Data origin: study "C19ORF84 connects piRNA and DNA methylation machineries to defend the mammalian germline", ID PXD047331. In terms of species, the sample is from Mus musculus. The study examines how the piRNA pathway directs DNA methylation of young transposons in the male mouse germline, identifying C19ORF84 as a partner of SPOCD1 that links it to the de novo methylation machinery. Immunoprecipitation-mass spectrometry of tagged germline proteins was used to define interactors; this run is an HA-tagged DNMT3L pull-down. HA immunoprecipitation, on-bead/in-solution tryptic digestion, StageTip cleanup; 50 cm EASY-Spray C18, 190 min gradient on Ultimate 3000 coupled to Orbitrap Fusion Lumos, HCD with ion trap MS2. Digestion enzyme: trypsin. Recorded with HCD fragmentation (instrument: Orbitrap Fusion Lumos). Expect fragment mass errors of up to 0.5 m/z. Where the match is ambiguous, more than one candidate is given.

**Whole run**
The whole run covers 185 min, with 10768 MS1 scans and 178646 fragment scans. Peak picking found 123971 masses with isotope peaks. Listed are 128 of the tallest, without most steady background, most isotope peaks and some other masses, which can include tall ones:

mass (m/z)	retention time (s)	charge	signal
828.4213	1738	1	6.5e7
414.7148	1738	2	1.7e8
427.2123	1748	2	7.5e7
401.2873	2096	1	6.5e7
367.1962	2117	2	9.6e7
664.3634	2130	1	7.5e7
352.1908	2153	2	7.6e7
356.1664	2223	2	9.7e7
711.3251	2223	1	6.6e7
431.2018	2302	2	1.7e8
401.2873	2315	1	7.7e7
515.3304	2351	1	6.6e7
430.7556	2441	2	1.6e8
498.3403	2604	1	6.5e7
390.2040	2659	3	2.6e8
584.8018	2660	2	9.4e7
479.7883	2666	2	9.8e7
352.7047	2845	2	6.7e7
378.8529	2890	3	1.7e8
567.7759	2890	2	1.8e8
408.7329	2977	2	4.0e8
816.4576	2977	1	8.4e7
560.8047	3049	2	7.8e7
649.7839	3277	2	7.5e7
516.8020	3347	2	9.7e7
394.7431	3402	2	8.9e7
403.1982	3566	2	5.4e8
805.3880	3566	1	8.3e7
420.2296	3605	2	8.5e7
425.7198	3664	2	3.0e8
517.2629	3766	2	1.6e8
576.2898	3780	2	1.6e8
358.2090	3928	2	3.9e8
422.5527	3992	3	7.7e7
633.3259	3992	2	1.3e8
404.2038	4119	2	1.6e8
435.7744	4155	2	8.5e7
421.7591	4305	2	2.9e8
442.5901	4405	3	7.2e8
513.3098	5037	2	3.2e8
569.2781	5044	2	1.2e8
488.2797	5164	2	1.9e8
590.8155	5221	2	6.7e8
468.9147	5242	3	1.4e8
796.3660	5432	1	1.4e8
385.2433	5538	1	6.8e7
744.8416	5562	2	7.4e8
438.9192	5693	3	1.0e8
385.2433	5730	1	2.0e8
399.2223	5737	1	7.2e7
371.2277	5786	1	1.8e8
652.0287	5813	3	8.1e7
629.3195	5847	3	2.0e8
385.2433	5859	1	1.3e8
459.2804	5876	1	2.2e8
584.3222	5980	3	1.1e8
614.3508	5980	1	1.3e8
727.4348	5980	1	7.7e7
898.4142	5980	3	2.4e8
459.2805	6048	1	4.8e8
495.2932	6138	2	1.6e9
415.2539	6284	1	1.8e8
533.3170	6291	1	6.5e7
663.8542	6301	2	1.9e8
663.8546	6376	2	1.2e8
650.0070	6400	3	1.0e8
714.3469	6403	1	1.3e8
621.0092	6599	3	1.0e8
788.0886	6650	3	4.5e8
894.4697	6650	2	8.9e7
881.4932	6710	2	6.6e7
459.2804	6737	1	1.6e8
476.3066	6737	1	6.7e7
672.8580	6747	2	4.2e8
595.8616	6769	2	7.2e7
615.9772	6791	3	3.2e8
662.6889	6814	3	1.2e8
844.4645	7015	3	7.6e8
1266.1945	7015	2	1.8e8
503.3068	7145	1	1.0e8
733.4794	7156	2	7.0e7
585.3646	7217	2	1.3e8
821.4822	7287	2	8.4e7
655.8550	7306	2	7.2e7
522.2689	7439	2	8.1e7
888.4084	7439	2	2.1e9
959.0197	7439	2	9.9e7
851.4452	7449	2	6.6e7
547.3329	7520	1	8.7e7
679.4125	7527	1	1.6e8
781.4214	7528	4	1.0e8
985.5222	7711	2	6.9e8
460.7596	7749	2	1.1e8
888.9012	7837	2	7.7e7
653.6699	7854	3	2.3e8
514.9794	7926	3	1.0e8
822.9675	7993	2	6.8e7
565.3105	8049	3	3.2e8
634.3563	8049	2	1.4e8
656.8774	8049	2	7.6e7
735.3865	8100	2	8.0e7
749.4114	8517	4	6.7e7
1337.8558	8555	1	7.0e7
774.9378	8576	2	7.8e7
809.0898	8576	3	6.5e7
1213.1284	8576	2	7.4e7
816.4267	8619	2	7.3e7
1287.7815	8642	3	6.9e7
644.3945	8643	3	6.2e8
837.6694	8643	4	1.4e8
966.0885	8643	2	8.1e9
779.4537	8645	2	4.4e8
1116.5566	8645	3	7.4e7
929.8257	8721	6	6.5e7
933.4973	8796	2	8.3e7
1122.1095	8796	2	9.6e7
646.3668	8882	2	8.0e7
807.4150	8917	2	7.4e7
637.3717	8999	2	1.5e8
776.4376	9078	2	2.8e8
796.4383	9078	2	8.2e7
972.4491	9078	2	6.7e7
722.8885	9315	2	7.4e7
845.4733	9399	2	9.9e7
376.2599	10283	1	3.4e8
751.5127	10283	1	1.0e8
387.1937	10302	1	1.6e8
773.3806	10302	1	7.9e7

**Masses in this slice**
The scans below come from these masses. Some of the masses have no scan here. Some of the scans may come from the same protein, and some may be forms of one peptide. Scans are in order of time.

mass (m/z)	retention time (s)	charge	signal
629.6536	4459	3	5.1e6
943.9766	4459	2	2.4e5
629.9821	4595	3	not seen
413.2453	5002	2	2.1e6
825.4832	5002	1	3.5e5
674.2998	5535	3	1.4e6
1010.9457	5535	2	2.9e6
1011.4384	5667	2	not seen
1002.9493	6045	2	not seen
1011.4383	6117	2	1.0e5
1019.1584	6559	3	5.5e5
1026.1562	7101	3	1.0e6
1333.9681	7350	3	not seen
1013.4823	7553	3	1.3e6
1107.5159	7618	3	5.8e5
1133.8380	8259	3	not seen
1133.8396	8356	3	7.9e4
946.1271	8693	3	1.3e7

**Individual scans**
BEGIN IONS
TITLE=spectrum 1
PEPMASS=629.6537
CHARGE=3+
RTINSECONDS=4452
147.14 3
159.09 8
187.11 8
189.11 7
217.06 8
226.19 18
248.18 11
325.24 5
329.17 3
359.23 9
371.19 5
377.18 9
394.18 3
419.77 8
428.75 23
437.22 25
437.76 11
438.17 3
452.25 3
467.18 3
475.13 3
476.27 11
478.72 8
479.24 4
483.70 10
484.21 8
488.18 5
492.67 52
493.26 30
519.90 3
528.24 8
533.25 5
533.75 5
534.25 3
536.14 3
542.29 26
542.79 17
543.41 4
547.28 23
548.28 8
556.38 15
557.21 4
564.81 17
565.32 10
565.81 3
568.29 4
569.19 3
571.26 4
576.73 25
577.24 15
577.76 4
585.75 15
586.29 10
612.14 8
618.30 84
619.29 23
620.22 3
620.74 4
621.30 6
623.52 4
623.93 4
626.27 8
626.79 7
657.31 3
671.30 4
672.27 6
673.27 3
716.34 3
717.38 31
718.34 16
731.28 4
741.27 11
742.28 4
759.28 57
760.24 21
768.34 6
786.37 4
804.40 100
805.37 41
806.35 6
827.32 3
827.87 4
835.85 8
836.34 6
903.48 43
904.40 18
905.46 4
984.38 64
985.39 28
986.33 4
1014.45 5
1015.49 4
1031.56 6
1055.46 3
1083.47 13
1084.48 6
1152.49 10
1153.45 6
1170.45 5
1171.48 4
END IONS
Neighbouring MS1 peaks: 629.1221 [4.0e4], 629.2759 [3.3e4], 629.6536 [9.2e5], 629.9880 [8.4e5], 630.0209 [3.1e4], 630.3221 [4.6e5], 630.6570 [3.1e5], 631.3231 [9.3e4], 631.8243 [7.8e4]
Ranked matches: {"SEDRPSSPQVSVAAVETK": "99%"}
Source protein: TP53-binding protein 1 (Tp53bp1, P70399)
Ions assigned: 147.14 (y1) | 248.18 (y2) | 377.18 (y3) | 476.27 (y4) | 547.28 (y5) | 618.30 (y6) | 717.38 (y7) | 804.40 (y8) | 903.48 (y9) | 452.25 (y9(2+)) | 1031.56 (y10) | 564.81 (y11(2+)) | 835.85 (y16(2+)) | 217.06 (b2) | 488.18 (b4) | 672.27 (b6) | 759.28 (b7) | 428.75 (b8(2+)) | 984.38 (b9) | 492.67 (b9(2+)) | 1083.47 (b10) | 542.29 (b10(2+)) | 1170.45 (b11) | 585.75 (b11(2+)) | 786.37 (y8-H2O) | 741.27 (b7-H2O) | 483.70 (b9-H2O(2+)) | 1152.49 (b11-H2O) | 576.73 (b11-H2O(2+)) | 626.27 (b12-H2O(2+)) | 359.23 (y7(2+) or y3-H2O) | 548.28 (y5 M+1) | 619.29 (y6 M+1) | 673.27 (b6 M+1) | 718.34 (y7 M+1) | 760.24 (b7 M+1) | 805.37 (y8 M+1) | 904.40 (y9 M+1) | 985.39 (b9 M+1) | 1084.48 (b10 M+1) | 1171.48 (b11 M+1)

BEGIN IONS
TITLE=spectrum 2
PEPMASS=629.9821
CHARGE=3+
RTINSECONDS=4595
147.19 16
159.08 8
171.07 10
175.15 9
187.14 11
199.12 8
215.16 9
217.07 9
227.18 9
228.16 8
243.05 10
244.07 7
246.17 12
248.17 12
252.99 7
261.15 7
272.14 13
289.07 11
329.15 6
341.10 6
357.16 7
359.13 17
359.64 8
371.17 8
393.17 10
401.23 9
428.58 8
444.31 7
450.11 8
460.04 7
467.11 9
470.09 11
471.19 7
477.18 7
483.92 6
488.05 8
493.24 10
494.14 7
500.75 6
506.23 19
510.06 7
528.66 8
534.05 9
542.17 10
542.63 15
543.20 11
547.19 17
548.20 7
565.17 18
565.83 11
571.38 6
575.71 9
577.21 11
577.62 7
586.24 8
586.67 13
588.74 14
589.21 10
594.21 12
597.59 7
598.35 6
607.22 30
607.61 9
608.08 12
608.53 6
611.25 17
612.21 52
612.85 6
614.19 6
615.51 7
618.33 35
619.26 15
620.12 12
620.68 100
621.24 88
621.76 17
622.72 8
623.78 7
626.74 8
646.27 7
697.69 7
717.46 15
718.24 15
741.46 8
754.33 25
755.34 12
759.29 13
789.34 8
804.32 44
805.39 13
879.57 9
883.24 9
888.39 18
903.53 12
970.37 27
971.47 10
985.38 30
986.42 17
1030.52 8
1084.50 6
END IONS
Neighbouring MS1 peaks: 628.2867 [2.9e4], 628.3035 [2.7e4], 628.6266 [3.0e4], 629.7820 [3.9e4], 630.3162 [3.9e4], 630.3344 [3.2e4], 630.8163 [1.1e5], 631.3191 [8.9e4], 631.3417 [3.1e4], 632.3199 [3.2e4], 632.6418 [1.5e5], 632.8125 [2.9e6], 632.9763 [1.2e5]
Against scan 1, this peptide measures about 0.99 Da heavier. The peaks in common include scan 1's b11(2+), y1, y2, y5, y6, y7, y8 and y9.
Ranked matches: {"SEDRPSSPQ[Deamidated]VSVAAVETK": "98%"}
Source protein: TP53-binding protein 1 (Tp53bp1, P70399)
Ions assigned: 147.19 (y1) | 248.17 (y2) | 547.19 (y5) | 618.33 (y6) | 717.46 (y7) | 804.32 (y8) | 903.53 (y9) | 217.07 (b2) | 488.05 (b4) | 759.29 (b7) | 985.38 (b9) | 493.24 (b9(2+)) | 1084.50 (b10) | 542.63 (b10(2+)) | 586.24 (b11(2+)) | 199.12 (b2-H2O) | 470.09 (b4-H2O) | 359.13 (y3-H2O or y7(2+)) | 548.20 (y5 M+1) | 619.26 (y6 M+1) | 805.39 (y8 M+1) | 986.42 (b9 M+1)

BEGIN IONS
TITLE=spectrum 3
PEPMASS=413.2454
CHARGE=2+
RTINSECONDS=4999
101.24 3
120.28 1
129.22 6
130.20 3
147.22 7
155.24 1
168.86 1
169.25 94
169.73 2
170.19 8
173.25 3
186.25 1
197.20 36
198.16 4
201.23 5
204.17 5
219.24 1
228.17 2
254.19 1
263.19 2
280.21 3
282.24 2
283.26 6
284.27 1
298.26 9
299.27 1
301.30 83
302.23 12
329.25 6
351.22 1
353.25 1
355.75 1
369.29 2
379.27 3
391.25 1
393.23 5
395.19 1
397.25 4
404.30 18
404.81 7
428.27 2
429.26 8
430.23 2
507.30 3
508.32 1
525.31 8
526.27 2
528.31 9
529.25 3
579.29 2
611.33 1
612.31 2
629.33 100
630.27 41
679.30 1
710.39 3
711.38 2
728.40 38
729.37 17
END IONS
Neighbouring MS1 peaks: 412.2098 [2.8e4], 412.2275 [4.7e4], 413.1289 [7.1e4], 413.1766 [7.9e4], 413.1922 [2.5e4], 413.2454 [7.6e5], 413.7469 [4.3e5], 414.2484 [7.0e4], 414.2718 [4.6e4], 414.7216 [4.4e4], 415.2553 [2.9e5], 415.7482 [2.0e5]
Ranked matches: {"PVTVQPGK": "99%"}
Source protein: TP53-binding protein 1 (Tp53bp1, P70399)
Ions assigned: 147.22 (y1) | 204.17 (y2) | 301.30 (y3) | 429.26 (y4) | 528.31 (y5) | 629.33 (y6) | 728.40 (y7) | 197.20 (b2) | 298.26 (b3) | 397.25 (b4) | 525.31 (b5) | 129.22 (y1-H2O) | 283.26 (y3-H2O) | 612.31 (y6-NH3) | 710.39 (y7-H2O) | 280.21 (b3-H2O) | 379.27 (b4-H2O) | 507.30 (b5-H2O) | 169.25 (a2) | 369.29 (a4) | 404.30 (prec-H2O(2+)) | 430.23 (y4 M+1) | 526.27 (b5 M+1) | 529.25 (y5 M+1) | 630.27 (y6 M+1) | 729.37 (y7 M+1)

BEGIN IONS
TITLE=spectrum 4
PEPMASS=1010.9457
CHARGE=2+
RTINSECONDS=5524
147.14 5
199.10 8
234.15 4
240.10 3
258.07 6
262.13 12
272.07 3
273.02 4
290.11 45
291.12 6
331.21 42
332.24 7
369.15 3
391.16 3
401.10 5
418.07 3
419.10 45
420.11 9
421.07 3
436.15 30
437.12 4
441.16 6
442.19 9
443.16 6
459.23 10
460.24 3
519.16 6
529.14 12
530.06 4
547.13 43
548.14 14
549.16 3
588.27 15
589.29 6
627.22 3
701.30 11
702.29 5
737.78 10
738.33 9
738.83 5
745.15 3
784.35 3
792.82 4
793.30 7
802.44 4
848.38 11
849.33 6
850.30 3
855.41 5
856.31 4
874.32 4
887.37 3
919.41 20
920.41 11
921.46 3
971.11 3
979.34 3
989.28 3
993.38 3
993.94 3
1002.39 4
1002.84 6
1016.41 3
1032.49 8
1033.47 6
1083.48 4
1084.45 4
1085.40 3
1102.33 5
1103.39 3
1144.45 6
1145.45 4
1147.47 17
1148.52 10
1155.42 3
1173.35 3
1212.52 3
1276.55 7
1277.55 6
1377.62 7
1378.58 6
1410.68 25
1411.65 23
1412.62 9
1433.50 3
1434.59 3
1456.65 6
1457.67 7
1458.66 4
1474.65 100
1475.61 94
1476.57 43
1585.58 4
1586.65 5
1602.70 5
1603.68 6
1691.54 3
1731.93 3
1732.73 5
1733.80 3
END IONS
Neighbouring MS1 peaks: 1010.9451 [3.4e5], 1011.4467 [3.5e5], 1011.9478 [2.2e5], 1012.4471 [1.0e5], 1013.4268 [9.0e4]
Ranked matches: {"C[Carbamidomethyl]EEQPTEDIAM[Oxidation]IEQPSK": "99%"}
Source protein: TP53-binding protein 1 (Tp53bp1, P70399)
Ions assigned: 147.14 (y1) | 234.15 (y2) | 331.21 (y3) | 459.23 (y4) | 588.27 (y5) | 701.30 (y6) | 848.38 (y7) | 919.41 (y8) | 1032.49 (y9) | 1147.47 (y10) | 1276.55 (y11) | 1377.62 (y12) | 1474.65 (y13) | 737.78 (y13(2+)) | 1602.70 (y14) | 1731.93 (y15) | 290.11 (b2) | 419.10 (b3) | 547.13 (b4) | 745.15 (b6) | 874.32 (b7) | 989.28 (b8) | 1102.33 (b9) | 1173.35 (b10) | 1433.50 (b12) | 441.16 (y4-H2O) | 442.19 (y4-NH3) | 1456.65 (y13-H2O) | 1457.67 (y13-NH3) | 272.07 (b2-H2O) | 401.10 (b3-H2O) | 529.14 (b4-H2O) | 627.22 (b5-NH3) | 1155.42 (b10-H2O) | 262.13 (a2) | 391.16 (a3) | 519.16 (a4) | 420.11 (b3 M+1) | 548.14 (b4 M+1) | 589.29 (y5 M+1) | 702.29 (y6 M+1) | 849.33 (y7 M+1) | 920.41 (y8 M+1) | 1033.47 (y9 M+1) | 1103.39 (b9 M+1) | 1148.52 (y10 M+1) | 1277.55 (y11 M+1) | 1378.58 (y12 M+1) | 1458.66 (y13-NH3 M+1) | 1475.61 (y13 M+1) | 1603.68 (y14 M+1)

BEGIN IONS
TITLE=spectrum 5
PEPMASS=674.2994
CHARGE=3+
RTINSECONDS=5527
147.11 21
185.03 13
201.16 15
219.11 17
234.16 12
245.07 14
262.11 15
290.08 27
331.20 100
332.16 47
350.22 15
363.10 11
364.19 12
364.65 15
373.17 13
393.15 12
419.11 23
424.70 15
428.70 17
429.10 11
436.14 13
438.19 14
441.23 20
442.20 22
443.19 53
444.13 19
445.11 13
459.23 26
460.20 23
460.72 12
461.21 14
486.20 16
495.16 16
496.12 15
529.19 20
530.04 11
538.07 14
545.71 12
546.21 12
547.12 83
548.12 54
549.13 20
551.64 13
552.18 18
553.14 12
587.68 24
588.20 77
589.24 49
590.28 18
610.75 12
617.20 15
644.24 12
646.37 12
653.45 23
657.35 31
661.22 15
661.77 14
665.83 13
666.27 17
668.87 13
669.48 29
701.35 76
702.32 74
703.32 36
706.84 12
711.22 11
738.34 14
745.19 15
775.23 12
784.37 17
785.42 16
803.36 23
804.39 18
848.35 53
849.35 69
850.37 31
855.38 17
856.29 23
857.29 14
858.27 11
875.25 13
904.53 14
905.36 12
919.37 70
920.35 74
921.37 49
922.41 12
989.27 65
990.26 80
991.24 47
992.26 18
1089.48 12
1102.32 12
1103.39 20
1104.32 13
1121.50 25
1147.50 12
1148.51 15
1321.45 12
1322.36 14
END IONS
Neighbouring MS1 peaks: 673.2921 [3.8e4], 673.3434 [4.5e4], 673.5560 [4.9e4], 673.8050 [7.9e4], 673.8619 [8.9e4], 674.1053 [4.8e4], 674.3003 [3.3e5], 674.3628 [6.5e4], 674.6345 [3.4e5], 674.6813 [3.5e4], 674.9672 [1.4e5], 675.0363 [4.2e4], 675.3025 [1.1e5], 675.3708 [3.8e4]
The same neutral mass as scan 4, at another charge and at about the same time. Recurring here: scan 4's y2, y3, y4, y5, y6, y7, y8 and y10.
Ranked matches: {"C[Carbamidomethyl]EEQPTEDIAM[Oxidation]IEQPSK": "99%"}
Source protein: TP53-binding protein 1 (Tp53bp1, P70399)
Ions assigned: 147.11 (y1) | 234.16 (y2) | 331.20 (y3) | 459.23 (y4) | 588.20 (y5) | 701.35 (y6) | 848.35 (y7) | 424.70 (y7(2+)) | 919.37 (y8) | 460.72 (y8(2+)) | 1147.50 (y10) | 738.34 (y13(2+)) | 290.08 (b2) | 419.11 (b3) | 547.12 (b4) | 644.24 (b5) | 745.19 (b6) | 989.27 (b8) | 495.16 (b8(2+)) | 1102.32 (b9) | 552.18 (b9(2+)) | 587.68 (b10(2+)) | 661.22 (b11(2+)) | 441.23 (y4-H2O) | 442.20 (y4-NH3) | 856.29 (b7-H2O) | 262.11 (a2)

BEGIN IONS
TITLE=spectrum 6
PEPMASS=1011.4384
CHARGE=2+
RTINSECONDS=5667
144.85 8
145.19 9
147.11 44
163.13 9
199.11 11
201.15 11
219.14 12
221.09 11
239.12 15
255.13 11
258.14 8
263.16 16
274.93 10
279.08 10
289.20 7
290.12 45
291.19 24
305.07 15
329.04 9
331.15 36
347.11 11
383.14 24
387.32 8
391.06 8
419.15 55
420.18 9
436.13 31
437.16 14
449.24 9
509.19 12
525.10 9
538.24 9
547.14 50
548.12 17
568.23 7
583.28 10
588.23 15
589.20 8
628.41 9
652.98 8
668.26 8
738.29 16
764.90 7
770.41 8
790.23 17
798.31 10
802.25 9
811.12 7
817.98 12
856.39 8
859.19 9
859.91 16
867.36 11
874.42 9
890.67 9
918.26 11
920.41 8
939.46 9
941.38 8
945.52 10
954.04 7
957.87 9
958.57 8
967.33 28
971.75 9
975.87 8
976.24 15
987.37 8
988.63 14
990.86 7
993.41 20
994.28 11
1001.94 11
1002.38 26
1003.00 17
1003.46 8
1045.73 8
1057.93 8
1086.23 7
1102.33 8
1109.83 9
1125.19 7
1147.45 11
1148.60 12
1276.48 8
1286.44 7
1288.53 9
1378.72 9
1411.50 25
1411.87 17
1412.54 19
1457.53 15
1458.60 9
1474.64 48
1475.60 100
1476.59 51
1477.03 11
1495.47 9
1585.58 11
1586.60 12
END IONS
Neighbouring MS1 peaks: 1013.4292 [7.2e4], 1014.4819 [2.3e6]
Compared with scan 4, this peptide measures about 0.99 Da heavier. The peaks in common include that scan's b2, b3, b4, b7, b9, y1 and y3.
Ranked matches: {"C[Carbamidomethyl]EEQPTEDIAM[Oxidation]IEQ[Deamidated]PSK": "90%"}
Source protein: TP53-binding protein 1 (Tp53bp1, P70399)
Ions assigned: 147.11 (y1) | 331.15 (y3) | 920.41 (y8) | 1148.60 (y10) | 1378.72 (y12) | 1475.60 (y13) | 738.29 (y13(2+)) | 290.12 (b2) | 419.15 (b3) | 547.14 (b4) | 874.42 (b7) | 1102.33 (b9) | 856.39 (b7-H2O) | 391.06 (a3) | 1002.38 (prec-H2O(2+)) | 420.18 (b3 M+1) | 548.12 (b4 M+1) | 1476.59 (y13 M+1)

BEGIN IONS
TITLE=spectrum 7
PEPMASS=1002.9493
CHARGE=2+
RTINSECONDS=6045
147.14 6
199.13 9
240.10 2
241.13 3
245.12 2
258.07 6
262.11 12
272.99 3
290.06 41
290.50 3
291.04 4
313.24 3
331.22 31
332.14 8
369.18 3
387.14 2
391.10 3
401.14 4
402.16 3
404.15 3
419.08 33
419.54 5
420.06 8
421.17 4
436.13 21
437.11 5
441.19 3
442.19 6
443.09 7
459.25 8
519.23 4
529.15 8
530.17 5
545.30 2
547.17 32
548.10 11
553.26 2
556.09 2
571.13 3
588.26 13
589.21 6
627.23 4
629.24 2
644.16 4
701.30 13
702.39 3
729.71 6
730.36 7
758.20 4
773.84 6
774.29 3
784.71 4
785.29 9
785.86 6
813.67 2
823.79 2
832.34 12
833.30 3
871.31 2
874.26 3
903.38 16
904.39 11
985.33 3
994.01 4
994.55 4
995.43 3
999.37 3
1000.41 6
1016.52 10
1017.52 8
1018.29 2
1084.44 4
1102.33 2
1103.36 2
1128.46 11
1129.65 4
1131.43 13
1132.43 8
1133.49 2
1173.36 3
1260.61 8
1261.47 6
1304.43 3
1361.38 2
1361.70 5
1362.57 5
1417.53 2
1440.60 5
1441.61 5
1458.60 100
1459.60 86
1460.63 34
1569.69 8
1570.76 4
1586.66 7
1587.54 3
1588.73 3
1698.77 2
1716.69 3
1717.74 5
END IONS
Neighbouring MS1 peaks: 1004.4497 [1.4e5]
Relative to scan 5, the neutral mass is about 15.99 Da lighter. Recurring here: that scan's b4, b5, b9, y1, y3, y4, y5 and y6. Shifted by that mass: scan 5's y7 to 832.34, y8 to 903.38, y10 to 1131.43.
Ranked matches: {"C[Carbamidomethyl]EEQPTEDIAMIEQPSK": "99%"}
Source protein: TP53-binding protein 1 (Tp53bp1, P70399)
Ions assigned: 147.14 (y1) | 331.22 (y3) | 459.25 (y4) | 588.26 (y5) | 701.30 (y6) | 832.34 (y7) | 903.38 (y8) | 1016.52 (y9) | 1131.43 (y10) | 1260.61 (y11) | 1361.70 (y12) | 1458.60 (y13) | 1586.66 (y14) | 290.06 (b2) | 419.08 (b3) | 547.17 (b4) | 644.16 (b5) | 874.26 (b7) | 1102.33 (b9) | 1173.36 (b10) | 1304.43 (b11) | 1417.53 (b12) | 313.24 (y3-H2O) | 441.19 (y4-H2O) | 442.19 (y4-NH3) | 1440.60 (y13-H2O) | 1441.61 (y13-NH3) | 1569.69 (y14-NH3) | 1698.77 (y15-NH3) | 401.14 (b3-H2O) | 529.15 (b4-H2O) | 627.23 (b5-NH3) | 1084.44 (b9-H2O) | 262.11 (a2) | 391.10 (a3) | 519.23 (a4) | 785.29 (y14-H2O(2+) or y14-NH3(2+)) | 994.01 (prec-H2O(2+)) | 548.10 (b4 M+1) | 589.21 (y5 M+1) | 702.39 (y6 M+1) | 833.30 (y7 M+1) | 904.39 (y8 M+1) | 1017.52 (y9 M+1) | 1132.43 (y10 M+1) | 1261.47 (y11 M+1) | 1362.57 (y12 M+1) | 1459.60 (y13 M+1) | 1570.76 (y14-NH3 M+1) | 1587.54 (y14 M+1)

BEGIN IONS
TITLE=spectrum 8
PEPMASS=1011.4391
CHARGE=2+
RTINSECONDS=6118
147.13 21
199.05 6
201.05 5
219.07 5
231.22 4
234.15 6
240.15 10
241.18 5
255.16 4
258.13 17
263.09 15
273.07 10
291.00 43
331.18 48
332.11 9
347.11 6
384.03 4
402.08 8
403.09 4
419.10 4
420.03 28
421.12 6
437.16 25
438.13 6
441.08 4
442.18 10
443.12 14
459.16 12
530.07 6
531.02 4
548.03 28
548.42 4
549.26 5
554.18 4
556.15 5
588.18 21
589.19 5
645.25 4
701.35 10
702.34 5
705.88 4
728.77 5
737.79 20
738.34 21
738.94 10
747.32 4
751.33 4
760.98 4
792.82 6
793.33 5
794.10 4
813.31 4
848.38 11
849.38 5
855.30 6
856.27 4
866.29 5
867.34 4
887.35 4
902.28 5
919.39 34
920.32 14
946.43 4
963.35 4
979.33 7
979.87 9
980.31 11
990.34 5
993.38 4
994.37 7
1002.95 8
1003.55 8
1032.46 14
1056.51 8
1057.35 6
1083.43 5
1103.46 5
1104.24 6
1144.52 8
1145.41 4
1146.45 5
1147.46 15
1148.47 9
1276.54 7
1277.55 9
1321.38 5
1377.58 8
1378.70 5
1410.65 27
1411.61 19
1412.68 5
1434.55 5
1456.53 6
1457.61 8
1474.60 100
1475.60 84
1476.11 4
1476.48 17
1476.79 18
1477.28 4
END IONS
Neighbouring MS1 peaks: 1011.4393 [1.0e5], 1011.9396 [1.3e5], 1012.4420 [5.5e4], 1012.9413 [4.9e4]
Ranked matches: no confident match

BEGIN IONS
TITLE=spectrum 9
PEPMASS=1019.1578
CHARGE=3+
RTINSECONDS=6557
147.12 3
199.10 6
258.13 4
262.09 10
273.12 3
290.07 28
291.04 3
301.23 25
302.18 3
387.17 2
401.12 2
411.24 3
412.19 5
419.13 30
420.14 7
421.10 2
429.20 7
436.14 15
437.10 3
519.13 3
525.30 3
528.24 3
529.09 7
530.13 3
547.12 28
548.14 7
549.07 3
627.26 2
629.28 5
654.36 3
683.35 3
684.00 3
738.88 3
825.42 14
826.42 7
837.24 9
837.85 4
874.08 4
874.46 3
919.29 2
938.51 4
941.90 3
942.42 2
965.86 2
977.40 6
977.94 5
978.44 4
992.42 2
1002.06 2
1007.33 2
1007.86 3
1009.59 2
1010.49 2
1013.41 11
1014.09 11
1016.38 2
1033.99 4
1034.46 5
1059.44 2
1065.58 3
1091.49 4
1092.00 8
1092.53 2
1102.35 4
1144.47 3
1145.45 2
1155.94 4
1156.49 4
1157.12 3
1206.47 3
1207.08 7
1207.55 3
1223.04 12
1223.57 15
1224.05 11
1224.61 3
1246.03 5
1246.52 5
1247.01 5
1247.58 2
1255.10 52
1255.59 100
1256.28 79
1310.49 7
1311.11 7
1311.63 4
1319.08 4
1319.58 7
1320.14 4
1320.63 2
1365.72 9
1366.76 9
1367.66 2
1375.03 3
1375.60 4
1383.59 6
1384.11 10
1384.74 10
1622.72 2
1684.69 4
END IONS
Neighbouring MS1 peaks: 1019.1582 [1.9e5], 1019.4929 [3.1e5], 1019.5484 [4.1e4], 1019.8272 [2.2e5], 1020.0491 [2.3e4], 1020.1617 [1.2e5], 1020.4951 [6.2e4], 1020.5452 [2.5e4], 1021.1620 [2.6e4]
Compared with scan 4, this peptide measures about 1034.57 Da heavier. The peaks in common include that scan's b2, b3, b4, b9 and y1. Moved by the same mass, divided by the ion's charge: scan 4's y3 to 1365.72 (y13 here), y13(2+) to 1255.10 (y23(2+) here).
Ranked matches: {"C[Carbamidomethyl]EEQPTEDIAM[Oxidation]IEQPSKDIPVTVQPGK": "99%"}
Source protein: TP53-binding protein 1 (Tp53bp1, P70399)
Ions assigned: 147.12 (y1) | 301.23 (y3) | 429.20 (y4) | 528.24 (y5) | 629.28 (y6) | 825.42 (y8) | 938.51 (y9) | 1365.72 (y13) | 683.35 (y13(2+)) | 941.90 (y17(2+)) | 977.40 (y18(2+)) | 1033.99 (y19(2+)) | 1091.49 (y20(2+)) | 1255.10 (y23(2+)) | 1319.08 (y24(2+)) | 1384.11 (y25(2+)) | 290.07 (b2) | 419.13 (b3) | 547.12 (b4) | 1102.35 (b9) | 1002.06 (b17(2+)) | 1059.44 (b18(2+)) | 411.24 (y4-H2O) | 412.19 (y4-NH3) | 401.12 (b3-H2O) | 529.09 (b4-H2O) | 262.09 (a2) | 837.24 (y23(3+) or b14-H2O(2+)) | 1013.41 (prec-H2O(3+)) | 420.14 (b3 M+1) | 548.14 (b4 M+1) | 826.42 (y8 M+1) | 1366.76 (y13 M+1)

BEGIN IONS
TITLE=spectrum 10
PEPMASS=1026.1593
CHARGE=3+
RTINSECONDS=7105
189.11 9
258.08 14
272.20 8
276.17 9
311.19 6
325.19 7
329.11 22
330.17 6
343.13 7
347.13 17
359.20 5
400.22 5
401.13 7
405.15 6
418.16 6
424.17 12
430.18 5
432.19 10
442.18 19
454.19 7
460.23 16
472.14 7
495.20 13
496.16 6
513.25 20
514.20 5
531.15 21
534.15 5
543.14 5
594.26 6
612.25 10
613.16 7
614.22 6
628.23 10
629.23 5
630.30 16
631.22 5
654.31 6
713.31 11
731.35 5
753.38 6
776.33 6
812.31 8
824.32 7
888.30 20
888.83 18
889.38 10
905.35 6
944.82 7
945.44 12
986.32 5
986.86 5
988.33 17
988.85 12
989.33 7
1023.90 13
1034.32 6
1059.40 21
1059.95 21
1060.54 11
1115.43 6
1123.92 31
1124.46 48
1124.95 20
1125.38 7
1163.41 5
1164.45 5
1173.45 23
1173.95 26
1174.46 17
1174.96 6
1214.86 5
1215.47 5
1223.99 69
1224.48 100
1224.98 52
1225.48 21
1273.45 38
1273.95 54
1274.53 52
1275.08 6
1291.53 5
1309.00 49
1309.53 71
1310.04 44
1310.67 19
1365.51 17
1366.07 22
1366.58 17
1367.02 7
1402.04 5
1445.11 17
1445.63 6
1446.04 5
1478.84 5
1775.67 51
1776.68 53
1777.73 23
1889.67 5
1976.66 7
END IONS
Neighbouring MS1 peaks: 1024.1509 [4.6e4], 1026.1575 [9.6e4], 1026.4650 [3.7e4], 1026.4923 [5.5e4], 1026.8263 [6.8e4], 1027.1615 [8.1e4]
Ranked matches: {"TSSALAVTVEAASLPEEEKEEEELEEEK": "99%"}
Source protein: TP53-binding protein 1 (Tp53bp1, P70399)
Ions assigned: 405.15 (y3) | 534.15 (y4) | 776.33 (y6) | 905.35 (y7) | 1034.32 (y8) | 1163.41 (y9) | 1291.53 (y10) | 1775.67 (y14) | 888.83 (y14(2+)) | 944.82 (y15(2+)) | 988.33 (y16(2+)) | 1023.90 (y17(2+)) | 1059.40 (y18(2+)) | 1124.46 (y19(2+)) | 1173.95 (y20(2+)) | 1224.48 (y21(2+)) | 1273.95 (y22(2+)) | 1309.53 (y23(2+)) | 1366.07 (y24(2+)) | 1445.11 (y26(2+)) | 189.11 (b2) | 347.13 (b4) | 460.23 (b5) | 531.15 (b6) | 731.35 (b8) | 1274.53 (y10-NH3) | 329.11 (b4-H2O) | 442.18 (b5-H2O) | 513.25 (b6-H2O) | 612.25 (b7-H2O) | 713.31 (b8-H2O) | 432.19 (a5) | 258.08 (b3-H2O or y2-H2O) | 276.17 (y2 or b3) | 630.30 (b7 or y5-NH3) | 514.20 (b6-H2O M+1) | 1776.68 (y14 M+1)

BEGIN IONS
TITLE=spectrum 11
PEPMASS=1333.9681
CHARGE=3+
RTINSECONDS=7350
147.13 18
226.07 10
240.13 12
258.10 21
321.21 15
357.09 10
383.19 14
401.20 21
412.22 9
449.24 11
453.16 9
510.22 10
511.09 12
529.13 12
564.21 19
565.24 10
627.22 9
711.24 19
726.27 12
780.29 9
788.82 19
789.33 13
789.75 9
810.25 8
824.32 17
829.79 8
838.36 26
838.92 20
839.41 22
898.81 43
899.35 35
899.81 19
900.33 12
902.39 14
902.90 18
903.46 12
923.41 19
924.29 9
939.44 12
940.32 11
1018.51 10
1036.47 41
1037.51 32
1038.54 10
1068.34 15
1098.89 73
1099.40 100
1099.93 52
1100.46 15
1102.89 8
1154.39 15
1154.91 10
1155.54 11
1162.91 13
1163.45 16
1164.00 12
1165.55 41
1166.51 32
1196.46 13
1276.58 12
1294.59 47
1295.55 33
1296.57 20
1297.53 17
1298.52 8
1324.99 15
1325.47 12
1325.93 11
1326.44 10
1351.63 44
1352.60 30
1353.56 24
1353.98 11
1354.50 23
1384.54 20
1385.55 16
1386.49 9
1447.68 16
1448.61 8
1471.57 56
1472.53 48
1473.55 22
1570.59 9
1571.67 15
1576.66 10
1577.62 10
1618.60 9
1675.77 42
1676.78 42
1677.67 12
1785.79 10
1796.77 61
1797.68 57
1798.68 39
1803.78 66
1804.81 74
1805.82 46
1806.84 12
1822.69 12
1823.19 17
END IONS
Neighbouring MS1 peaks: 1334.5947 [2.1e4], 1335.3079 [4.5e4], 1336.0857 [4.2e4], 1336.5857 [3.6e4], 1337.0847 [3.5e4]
Ranked matches: {"EQVPARELLEEGPQVQPSSEPEVSSTQEDLFDQSSK": "99%"}
Source protein: TP53-binding protein 1 (Tp53bp1, P70399)
Ions assigned: 147.13 (y1) | 321.21 (y3) | 449.24 (y4) | 564.21 (y5) | 711.24 (y6) | 824.32 (y7) | 939.44 (y8) | 1068.34 (y9) | 1196.46 (y10) | 1297.53 (y11) | 1384.54 (y12) | 1471.57 (y13) | 1570.59 (y14) | 1796.77 (y16) | 898.81 (y16(2+)) | 1099.40 (y20(2+)) | 1163.45 (y21(2+)) | 1324.99 (y24(2+)) | 258.10 (b2) | 357.09 (b3) | 810.25 (b7) | 923.41 (b8) | 1036.47 (b9) | 1165.55 (b10) | 1294.59 (b11) | 1351.63 (b12) | 1576.66 (b14) | 788.82 (b14(2+)) | 1675.77 (b15) | 838.36 (b15(2+)) | 1803.78 (b16) | 902.39 (b16(2+)) | 240.13 (b2-H2O) | 1018.51 (b9-H2O) | 1785.79 (b16-H2O) | 1276.58 (y23(2+) or b11-H2O) | 924.29 (b8 M+1) | 1037.51 (b9 M+1) | 1166.51 (b10 M+1) | 1295.55 (b11 M+1) | 1298.52 (y11 M+1) | 1352.60 (b12 M+1) | 1385.55 (y12 M+1) | 1472.53 (y13 M+1) | 1577.62 (b14 M+1) | 1676.78 (b15 M+1) | 1797.68 (y16 M+1) | 1804.81 (b16 M+1)

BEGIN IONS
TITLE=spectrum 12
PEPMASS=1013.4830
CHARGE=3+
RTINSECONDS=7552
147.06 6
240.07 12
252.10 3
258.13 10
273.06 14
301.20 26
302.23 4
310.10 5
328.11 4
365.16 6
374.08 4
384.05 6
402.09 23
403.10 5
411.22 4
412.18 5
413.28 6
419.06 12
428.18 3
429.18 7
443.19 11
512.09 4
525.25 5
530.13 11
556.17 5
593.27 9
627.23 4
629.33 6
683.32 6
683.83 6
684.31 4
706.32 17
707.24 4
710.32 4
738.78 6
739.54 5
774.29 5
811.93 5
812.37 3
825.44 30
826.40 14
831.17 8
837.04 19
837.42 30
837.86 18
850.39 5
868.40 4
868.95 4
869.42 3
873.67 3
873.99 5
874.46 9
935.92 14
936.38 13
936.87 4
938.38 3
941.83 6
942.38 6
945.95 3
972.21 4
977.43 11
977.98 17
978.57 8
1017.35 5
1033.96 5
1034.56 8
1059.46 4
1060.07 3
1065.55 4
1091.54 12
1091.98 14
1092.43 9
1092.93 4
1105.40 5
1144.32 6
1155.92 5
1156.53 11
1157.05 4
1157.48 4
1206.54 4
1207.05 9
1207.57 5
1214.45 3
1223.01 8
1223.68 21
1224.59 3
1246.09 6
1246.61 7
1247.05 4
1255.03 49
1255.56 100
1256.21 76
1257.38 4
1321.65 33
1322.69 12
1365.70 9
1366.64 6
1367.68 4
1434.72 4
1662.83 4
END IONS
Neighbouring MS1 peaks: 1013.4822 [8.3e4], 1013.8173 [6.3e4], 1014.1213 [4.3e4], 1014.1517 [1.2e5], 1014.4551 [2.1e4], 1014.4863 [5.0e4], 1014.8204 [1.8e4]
Compared with scan 9, the neutral mass is about 17.02 Da lighter. The peaks in common include that scan's y4, y6, y8, y13, y13(2+), y19(2+), y20(2+) and y23(2+). Shifted by that mass: that scan's b4 to 530.13.
Ranked matches: {"C[Carbamidomethyl]EEQ[Ammonia-loss]PTEDIAM[Oxidation]IEQPSKDIPVTVQPGK": "50%"}
Source protein: TP53-binding protein 1 (Tp53bp1, P70399), if the peptide is right
Ions assigned: 147.06 (y1) | 301.20 (y3) | 429.18 (y4) | 629.33 (y6) | 825.44 (y8) | 413.28 (y8(2+)) | 1365.70 (y13) | 683.32 (y13(2+)) | 811.93 (y15(2+)) | 977.98 (y18(2+)) | 1033.96 (y19(2+)) | 1091.98 (y20(2+)) | 1207.05 (y22(2+)) | 1255.56 (y23(2+)) | 874.46 (y24(3+)) | 419.06 (b3) | 530.13 (b4) | 627.23 (b5) | 972.21 (b8) | 1256.21 (b22(2+)) | 411.22 (y4-H2O) | 412.18 (y4-NH3) | 273.06 (b2-NH3) | 402.09 (b3-NH3) | 512.09 (b4-H2O) | 837.04 (y23(3+) or b14(2+)) | 403.10 (b3-NH3 M+1) | 826.40 (y8 M+1) | 1366.64 (y13 M+1)

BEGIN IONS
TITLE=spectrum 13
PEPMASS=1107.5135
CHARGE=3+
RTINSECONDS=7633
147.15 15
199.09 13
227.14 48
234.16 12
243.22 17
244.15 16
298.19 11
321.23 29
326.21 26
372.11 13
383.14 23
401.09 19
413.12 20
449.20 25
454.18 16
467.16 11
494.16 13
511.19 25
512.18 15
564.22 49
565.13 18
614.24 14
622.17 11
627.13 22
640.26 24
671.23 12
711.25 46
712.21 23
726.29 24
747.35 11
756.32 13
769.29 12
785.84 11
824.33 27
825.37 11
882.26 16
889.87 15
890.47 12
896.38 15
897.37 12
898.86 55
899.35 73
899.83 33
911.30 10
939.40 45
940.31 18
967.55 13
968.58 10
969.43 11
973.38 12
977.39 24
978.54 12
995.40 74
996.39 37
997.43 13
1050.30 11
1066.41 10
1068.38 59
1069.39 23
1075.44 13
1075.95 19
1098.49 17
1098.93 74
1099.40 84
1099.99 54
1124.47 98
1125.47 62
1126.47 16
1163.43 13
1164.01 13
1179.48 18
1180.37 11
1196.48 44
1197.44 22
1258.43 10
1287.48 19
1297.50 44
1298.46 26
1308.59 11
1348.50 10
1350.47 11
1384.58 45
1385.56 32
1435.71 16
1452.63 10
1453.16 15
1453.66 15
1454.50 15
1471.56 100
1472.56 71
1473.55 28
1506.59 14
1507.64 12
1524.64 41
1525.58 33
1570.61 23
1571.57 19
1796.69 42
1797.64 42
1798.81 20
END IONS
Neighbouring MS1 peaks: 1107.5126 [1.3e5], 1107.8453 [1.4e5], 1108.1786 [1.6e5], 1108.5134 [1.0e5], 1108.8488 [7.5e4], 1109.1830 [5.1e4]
Compared with scan 11, this peptide measures about 679.36 Da lighter. Shared peaks include that scan's y10, y11, y12, y13, y14, y16, y20(2+) and y21(2+). Moved by the same mass: that scan's b16 to 1124.47 (b10 here).
Ranked matches: {"ELLEEGPQVQ[Deamidated]PSSEPEVSSTQEDLFDQSSK": "75%", "ELLEEGPQVQPSSEPEVSSTQEDLFDQSSK picked at isotope +1": "10%", "ELLEEGPQ[Deamidated]VQPSSEPEVSSTQEDLFDQSSK": "10%"}
Source protein: TP53-binding protein 1 (Tp53bp1, P70399)
Ions assigned, taking the likeliest candidate: 147.15 (y1) | 234.16 (y2) | 321.23 (y3) | 449.20 (y4) | 564.22 (y5) | 711.25 (y6) | 824.33 (y7) | 939.40 (y8) | 1068.38 (y9) | 1196.48 (y10) | 1297.50 (y11) | 1384.58 (y12) | 1471.56 (y13) | 1570.61 (y14) | 785.84 (y14(2+)) | 1796.69 (y16) | 899.35 (y16(2+)) | 1050.30 (y19(2+)) | 1099.40 (y20(2+)) | 1163.43 (y21(2+)) | 614.24 (b5) | 671.23 (b6) | 896.38 (b8) | 995.40 (b9) | 1124.47 (b10) | 1308.59 (b12) | 1524.64 (b14) | 1179.48 (y10-NH3) | 889.87 (y16-H2O(2+)) | 467.16 (b4-H2O) | 977.39 (b9-H2O) | 1506.59 (b14-H2O) | 565.13 (y5 M+1) | 712.21 (y6 M+1) | 825.37 (y7 M+1) | 940.31 (y8 M+1) | 978.54 (b9-H2O M+1) | 996.39 (b9 M+1) | 1069.39 (y9 M+1) | 1125.47 (b10 M+1) | 1180.37 (y10-NH3 M+1) | 1197.44 (y10 M+1) | 1298.46 (y11 M+1) | 1385.56 (y12 M+1) | 1472.56 (y13 M+1) | 1525.58 (b14 M+1) | 1571.57 (y14 M+1) | 1797.64 (y16 M+1)

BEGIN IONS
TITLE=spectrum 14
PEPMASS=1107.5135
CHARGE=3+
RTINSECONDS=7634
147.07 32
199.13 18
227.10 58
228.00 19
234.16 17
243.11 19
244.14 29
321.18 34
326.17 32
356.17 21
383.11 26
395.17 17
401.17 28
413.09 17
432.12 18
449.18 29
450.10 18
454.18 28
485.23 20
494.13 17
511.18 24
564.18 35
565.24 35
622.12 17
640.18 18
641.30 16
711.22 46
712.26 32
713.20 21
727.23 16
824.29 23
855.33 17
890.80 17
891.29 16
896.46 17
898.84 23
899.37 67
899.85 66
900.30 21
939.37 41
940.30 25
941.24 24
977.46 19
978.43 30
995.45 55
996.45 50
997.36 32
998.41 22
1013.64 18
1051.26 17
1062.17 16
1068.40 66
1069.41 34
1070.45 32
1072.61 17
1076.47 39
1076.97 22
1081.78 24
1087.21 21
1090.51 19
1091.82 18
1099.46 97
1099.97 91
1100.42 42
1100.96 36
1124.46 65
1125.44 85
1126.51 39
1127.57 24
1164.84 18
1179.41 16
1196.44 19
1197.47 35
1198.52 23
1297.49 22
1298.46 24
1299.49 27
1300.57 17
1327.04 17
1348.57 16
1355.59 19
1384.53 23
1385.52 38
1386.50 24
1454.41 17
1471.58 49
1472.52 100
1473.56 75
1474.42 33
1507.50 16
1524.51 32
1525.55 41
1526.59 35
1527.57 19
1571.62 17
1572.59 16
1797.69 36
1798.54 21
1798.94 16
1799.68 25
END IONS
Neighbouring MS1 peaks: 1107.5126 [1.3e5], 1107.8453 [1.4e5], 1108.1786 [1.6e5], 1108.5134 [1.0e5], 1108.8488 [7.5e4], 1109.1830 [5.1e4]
Relative to scan 11, this peptide measures about 679.36 Da lighter. Recurring here: scan 11's y3, y4, y5, y6, y7, y8, y9 and y20(2+).
Ranked matches: {"ELLEEGPQVQPSSEPEVSSTQ[Deamidated]EDLFDQSSK": "75%", "ELLEEGPQVQ[Deamidated]PSSEPEVSSTQEDLFDQSSK": "5%"}
These differ only in where the modification sits.
Source protein: TP53-binding protein 1 (Tp53bp1, P70399), if the peptide is right
Ions assigned, taking the likeliest candidate: 147.07 (y1) | 234.16 (y2) | 321.18 (y3) | 449.18 (y4) | 564.18 (y5) | 711.22 (y6) | 824.29 (y7) | 939.37 (y8) | 1068.40 (y9) | 1197.47 (y10) | 1298.46 (y11) | 1385.52 (y12) | 1472.52 (y13) | 1571.62 (y14) | 1797.69 (y16) | 899.37 (y16(2+)) | 1099.46 (y20(2+)) | 243.11 (b2) | 356.17 (b3) | 485.23 (b4) | 896.46 (b8) | 995.45 (b9) | 432.12 (y4-NH3) | 1179.41 (y10-H2O) | 1090.51 (y20-H2O(2+)) | 977.46 (b9-H2O) | 978.43 (b9-NH3) | 940.30 (y8 M+1) | 1069.41 (y9 M+1) | 1198.52 (y10 M+1) | 1386.50 (y12 M+1) | 1473.56 (y13 M+1) | 1572.59 (y14 M+1) | 1798.54 (y16 M+1)

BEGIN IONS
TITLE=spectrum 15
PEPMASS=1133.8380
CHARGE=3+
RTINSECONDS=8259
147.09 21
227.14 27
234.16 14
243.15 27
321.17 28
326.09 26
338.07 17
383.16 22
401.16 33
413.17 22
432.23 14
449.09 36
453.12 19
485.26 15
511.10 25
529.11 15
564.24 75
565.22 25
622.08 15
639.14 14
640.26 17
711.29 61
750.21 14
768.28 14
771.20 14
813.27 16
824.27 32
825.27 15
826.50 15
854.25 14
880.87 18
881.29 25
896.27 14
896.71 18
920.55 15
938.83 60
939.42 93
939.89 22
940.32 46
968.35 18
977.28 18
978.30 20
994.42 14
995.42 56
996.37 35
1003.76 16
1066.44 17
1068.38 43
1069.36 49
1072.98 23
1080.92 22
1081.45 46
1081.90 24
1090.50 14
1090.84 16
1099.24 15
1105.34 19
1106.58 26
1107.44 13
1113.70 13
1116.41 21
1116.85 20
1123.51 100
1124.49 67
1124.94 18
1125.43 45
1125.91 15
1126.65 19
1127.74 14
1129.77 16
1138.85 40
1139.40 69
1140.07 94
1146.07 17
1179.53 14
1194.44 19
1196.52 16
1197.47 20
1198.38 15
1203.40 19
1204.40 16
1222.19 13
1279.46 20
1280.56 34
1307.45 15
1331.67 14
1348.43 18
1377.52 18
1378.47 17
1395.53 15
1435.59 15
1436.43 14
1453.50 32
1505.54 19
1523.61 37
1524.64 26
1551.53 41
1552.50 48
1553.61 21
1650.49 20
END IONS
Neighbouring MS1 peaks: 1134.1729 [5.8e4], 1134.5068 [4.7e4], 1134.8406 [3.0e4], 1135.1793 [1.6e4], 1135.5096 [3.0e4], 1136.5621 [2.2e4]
Relative to scan 11, this peptide measures about 600.39 Da lighter. Recurring here: scan 11's y3, y4, y5, y6, y7, y8, y9 and y10.
Ranked matches: {"ELLEEGPQVQPSSEPEVSST[Phospho]QEDLFDQSSK": "60%", "ELLEEGPQVQPSSEPEVSS[Phospho]TQEDLFDQSSK": "20%", "ELLEEGPQVQPSSEPEVS[Phospho]STQEDLFDQSSK": "15%"}
These differ only in where the modification sits.
Source protein: TP53-binding protein 1 (Tp53bp1, P70399)
Ions assigned, taking the likeliest candidate: 147.09 (y1) | 234.16 (y2) | 321.17 (y3) | 449.09 (y4) | 564.24 (y5) | 711.29 (y6) | 824.27 (y7) | 939.42 (y8) | 1068.38 (y9) | 1196.52 (y10) | 1377.52 (y11) | 1551.53 (y13) | 1650.49 (y14) | 938.83 (y16(2+)) | 1090.84 (y19(2+)) | 1139.40 (y20(2+)) | 243.15 (b2) | 485.26 (b4) | 768.28 (b7) | 896.27 (b8) | 995.42 (b9) | 1123.51 (b10) | 1523.61 (b14) | 968.35 (b18(2+)) | 640.26 (y11-H3PO4(2+)) | 1453.50 (y13-H3PO4) | 1222.19 (b22-H2O(2+)) | 1279.46 (y11-H3PO4 or b23-H2O(2+)) | 1307.45 (b12 or y23-H2O(2+)) | 565.22 (y5 M+1) | 825.27 (y7 M+1) | 996.37 (b9 M+1) | 1124.49 (b10 M+1) | 1378.47 (y11 M+1) | 1524.64 (b14 M+1)

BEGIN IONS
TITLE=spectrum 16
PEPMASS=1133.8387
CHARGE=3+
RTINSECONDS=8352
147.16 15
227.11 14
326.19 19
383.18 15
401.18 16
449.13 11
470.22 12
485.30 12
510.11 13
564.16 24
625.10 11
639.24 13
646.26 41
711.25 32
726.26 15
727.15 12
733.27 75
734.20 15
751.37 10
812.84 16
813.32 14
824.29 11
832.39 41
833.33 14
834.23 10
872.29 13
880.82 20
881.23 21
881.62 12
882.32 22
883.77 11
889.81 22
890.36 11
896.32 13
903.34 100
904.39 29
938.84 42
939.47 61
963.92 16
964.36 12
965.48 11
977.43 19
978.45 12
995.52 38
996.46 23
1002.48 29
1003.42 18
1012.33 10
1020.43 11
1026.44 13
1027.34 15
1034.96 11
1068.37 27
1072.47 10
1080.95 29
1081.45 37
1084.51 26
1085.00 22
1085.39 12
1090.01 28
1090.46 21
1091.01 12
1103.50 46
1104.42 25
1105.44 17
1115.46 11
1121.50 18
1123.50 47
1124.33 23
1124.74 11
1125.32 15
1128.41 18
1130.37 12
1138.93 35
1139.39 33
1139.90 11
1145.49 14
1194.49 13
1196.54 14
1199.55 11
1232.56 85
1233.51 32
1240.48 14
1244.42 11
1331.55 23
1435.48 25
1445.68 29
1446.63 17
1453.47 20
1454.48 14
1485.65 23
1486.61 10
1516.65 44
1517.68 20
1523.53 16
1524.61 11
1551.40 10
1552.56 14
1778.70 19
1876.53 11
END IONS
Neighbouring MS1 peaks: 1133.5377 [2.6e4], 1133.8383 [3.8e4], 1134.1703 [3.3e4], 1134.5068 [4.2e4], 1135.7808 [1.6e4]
Against scan 11, the neutral mass is about 600.39 Da lighter. The peaks in common include that scan's y1, y4, y5, y6, y7, y8, y9 and y10.
Ranked matches: {"ELLEEGPQVQPSSEPEVSS[Phospho]TQEDLFDQSSK": "50%", "ELLEEGPQVQPSSEPEVS[Phospho]STQEDLFDQSSK": "35%", "ELLEEGPQVQPSSEPEVSST[Phospho]QEDLFDQSSK": "10%"}
These differ only in where the modification sits.
Source protein: TP53-binding protein 1 (Tp53bp1, P70399)
Ions assigned, taking the likeliest candidate: 147.16 (y1) | 449.13 (y4) | 564.16 (y5) | 711.25 (y6) | 824.29 (y7) | 939.47 (y8) | 470.22 (y8(2+)) | 1068.37 (y9) | 1196.54 (y10) | 733.27 (y12(2+)) | 1551.40 (y13) | 890.36 (y15(2+)) | 938.84 (y16(2+)) | 1090.46 (y19(2+)) | 1138.93 (y20(2+)) | 485.30 (b4) | 896.32 (b8) | 995.52 (b9) | 1123.50 (b10) | 1523.53 (b14) | 1453.47 (y13-H3PO4) | 1552.56 (y14-H3PO4) | 1778.70 (y16-H3PO4) | 1081.45 (y19-H2O(2+)) | 977.43 (b9-H2O) | 996.46 (b9 M+1) | 1124.33 (b10 M+1) | 1454.48 (y13-H3PO4 M+1) | 1524.61 (b14 M+1)

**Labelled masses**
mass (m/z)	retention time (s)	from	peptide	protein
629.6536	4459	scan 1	SEDRPSSPQVSVAAVETK	Tp53bp1
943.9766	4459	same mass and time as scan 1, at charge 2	SEDRPSSPQVSVAAVETK	Tp53bp1
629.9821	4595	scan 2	SEDRPSSPQ[Deamidated]VSVAAVETK	Tp53bp1
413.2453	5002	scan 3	PVTVQPGK	Tp53bp1
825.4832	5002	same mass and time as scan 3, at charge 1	PVTVQPGK	Tp53bp1
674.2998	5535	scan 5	C[Carbamidomethyl]EEQPTEDIAM[Oxidation]IEQPSK	Tp53bp1
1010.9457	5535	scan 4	C[Carbamidomethyl]EEQPTEDIAM[Oxidation]IEQPSK	Tp53bp1
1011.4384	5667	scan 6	C[Carbamidomethyl]EEQPTEDIAM[Oxidation]IEQ[Deamidated]PSK	Tp53bp1
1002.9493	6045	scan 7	C[Carbamidomethyl]EEQPTEDIAMIEQPSK	Tp53bp1
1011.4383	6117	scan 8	unknown	-
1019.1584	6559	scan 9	C[Carbamidomethyl]EEQPTEDIAM[Oxidation]IEQPSKDIPVTVQPGK	Tp53bp1
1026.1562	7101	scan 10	TSSALAVTVEAASLPEEEKEEEELEEEK	Tp53bp1
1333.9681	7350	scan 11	EQVPARELLEEGPQVQPSSEPEVSSTQEDLFDQSSK	Tp53bp1
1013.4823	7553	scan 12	C[Carbamidomethyl]EEQ[Ammonia-loss]PTEDIAM[Oxidation]IEQPSKDIPVTVQPGK (uncertain)	Tp53bp1, if the peptide is right
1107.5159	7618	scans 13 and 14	ELLEEGPQVQPSSEPEVSSTQ[Deamidated]EDLFDQSSK (uncertain)	Tp53bp1, if the peptide is right
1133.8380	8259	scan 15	ELLEEGPQVQPSSEPEVSST[Phospho]QEDLFDQSSK (site uncertain)	Tp53bp1
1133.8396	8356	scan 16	ELLEEGPQVQPSSEPEVSS[Phospho]TQEDLFDQSSK (site uncertain)	Tp53bp1
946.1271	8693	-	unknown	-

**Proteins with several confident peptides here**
- Scans 1, 2, 3, 4, 5, 6, 7, 9, 10, 11, 13, 15 and 16: 7 peptides of TP53-binding protein 1 (Tp53bp1, P70399). These scans cover residues 121-148, 221-247 and 262-315 of its 1969 residues. Scans 12 and 14 may belong here too.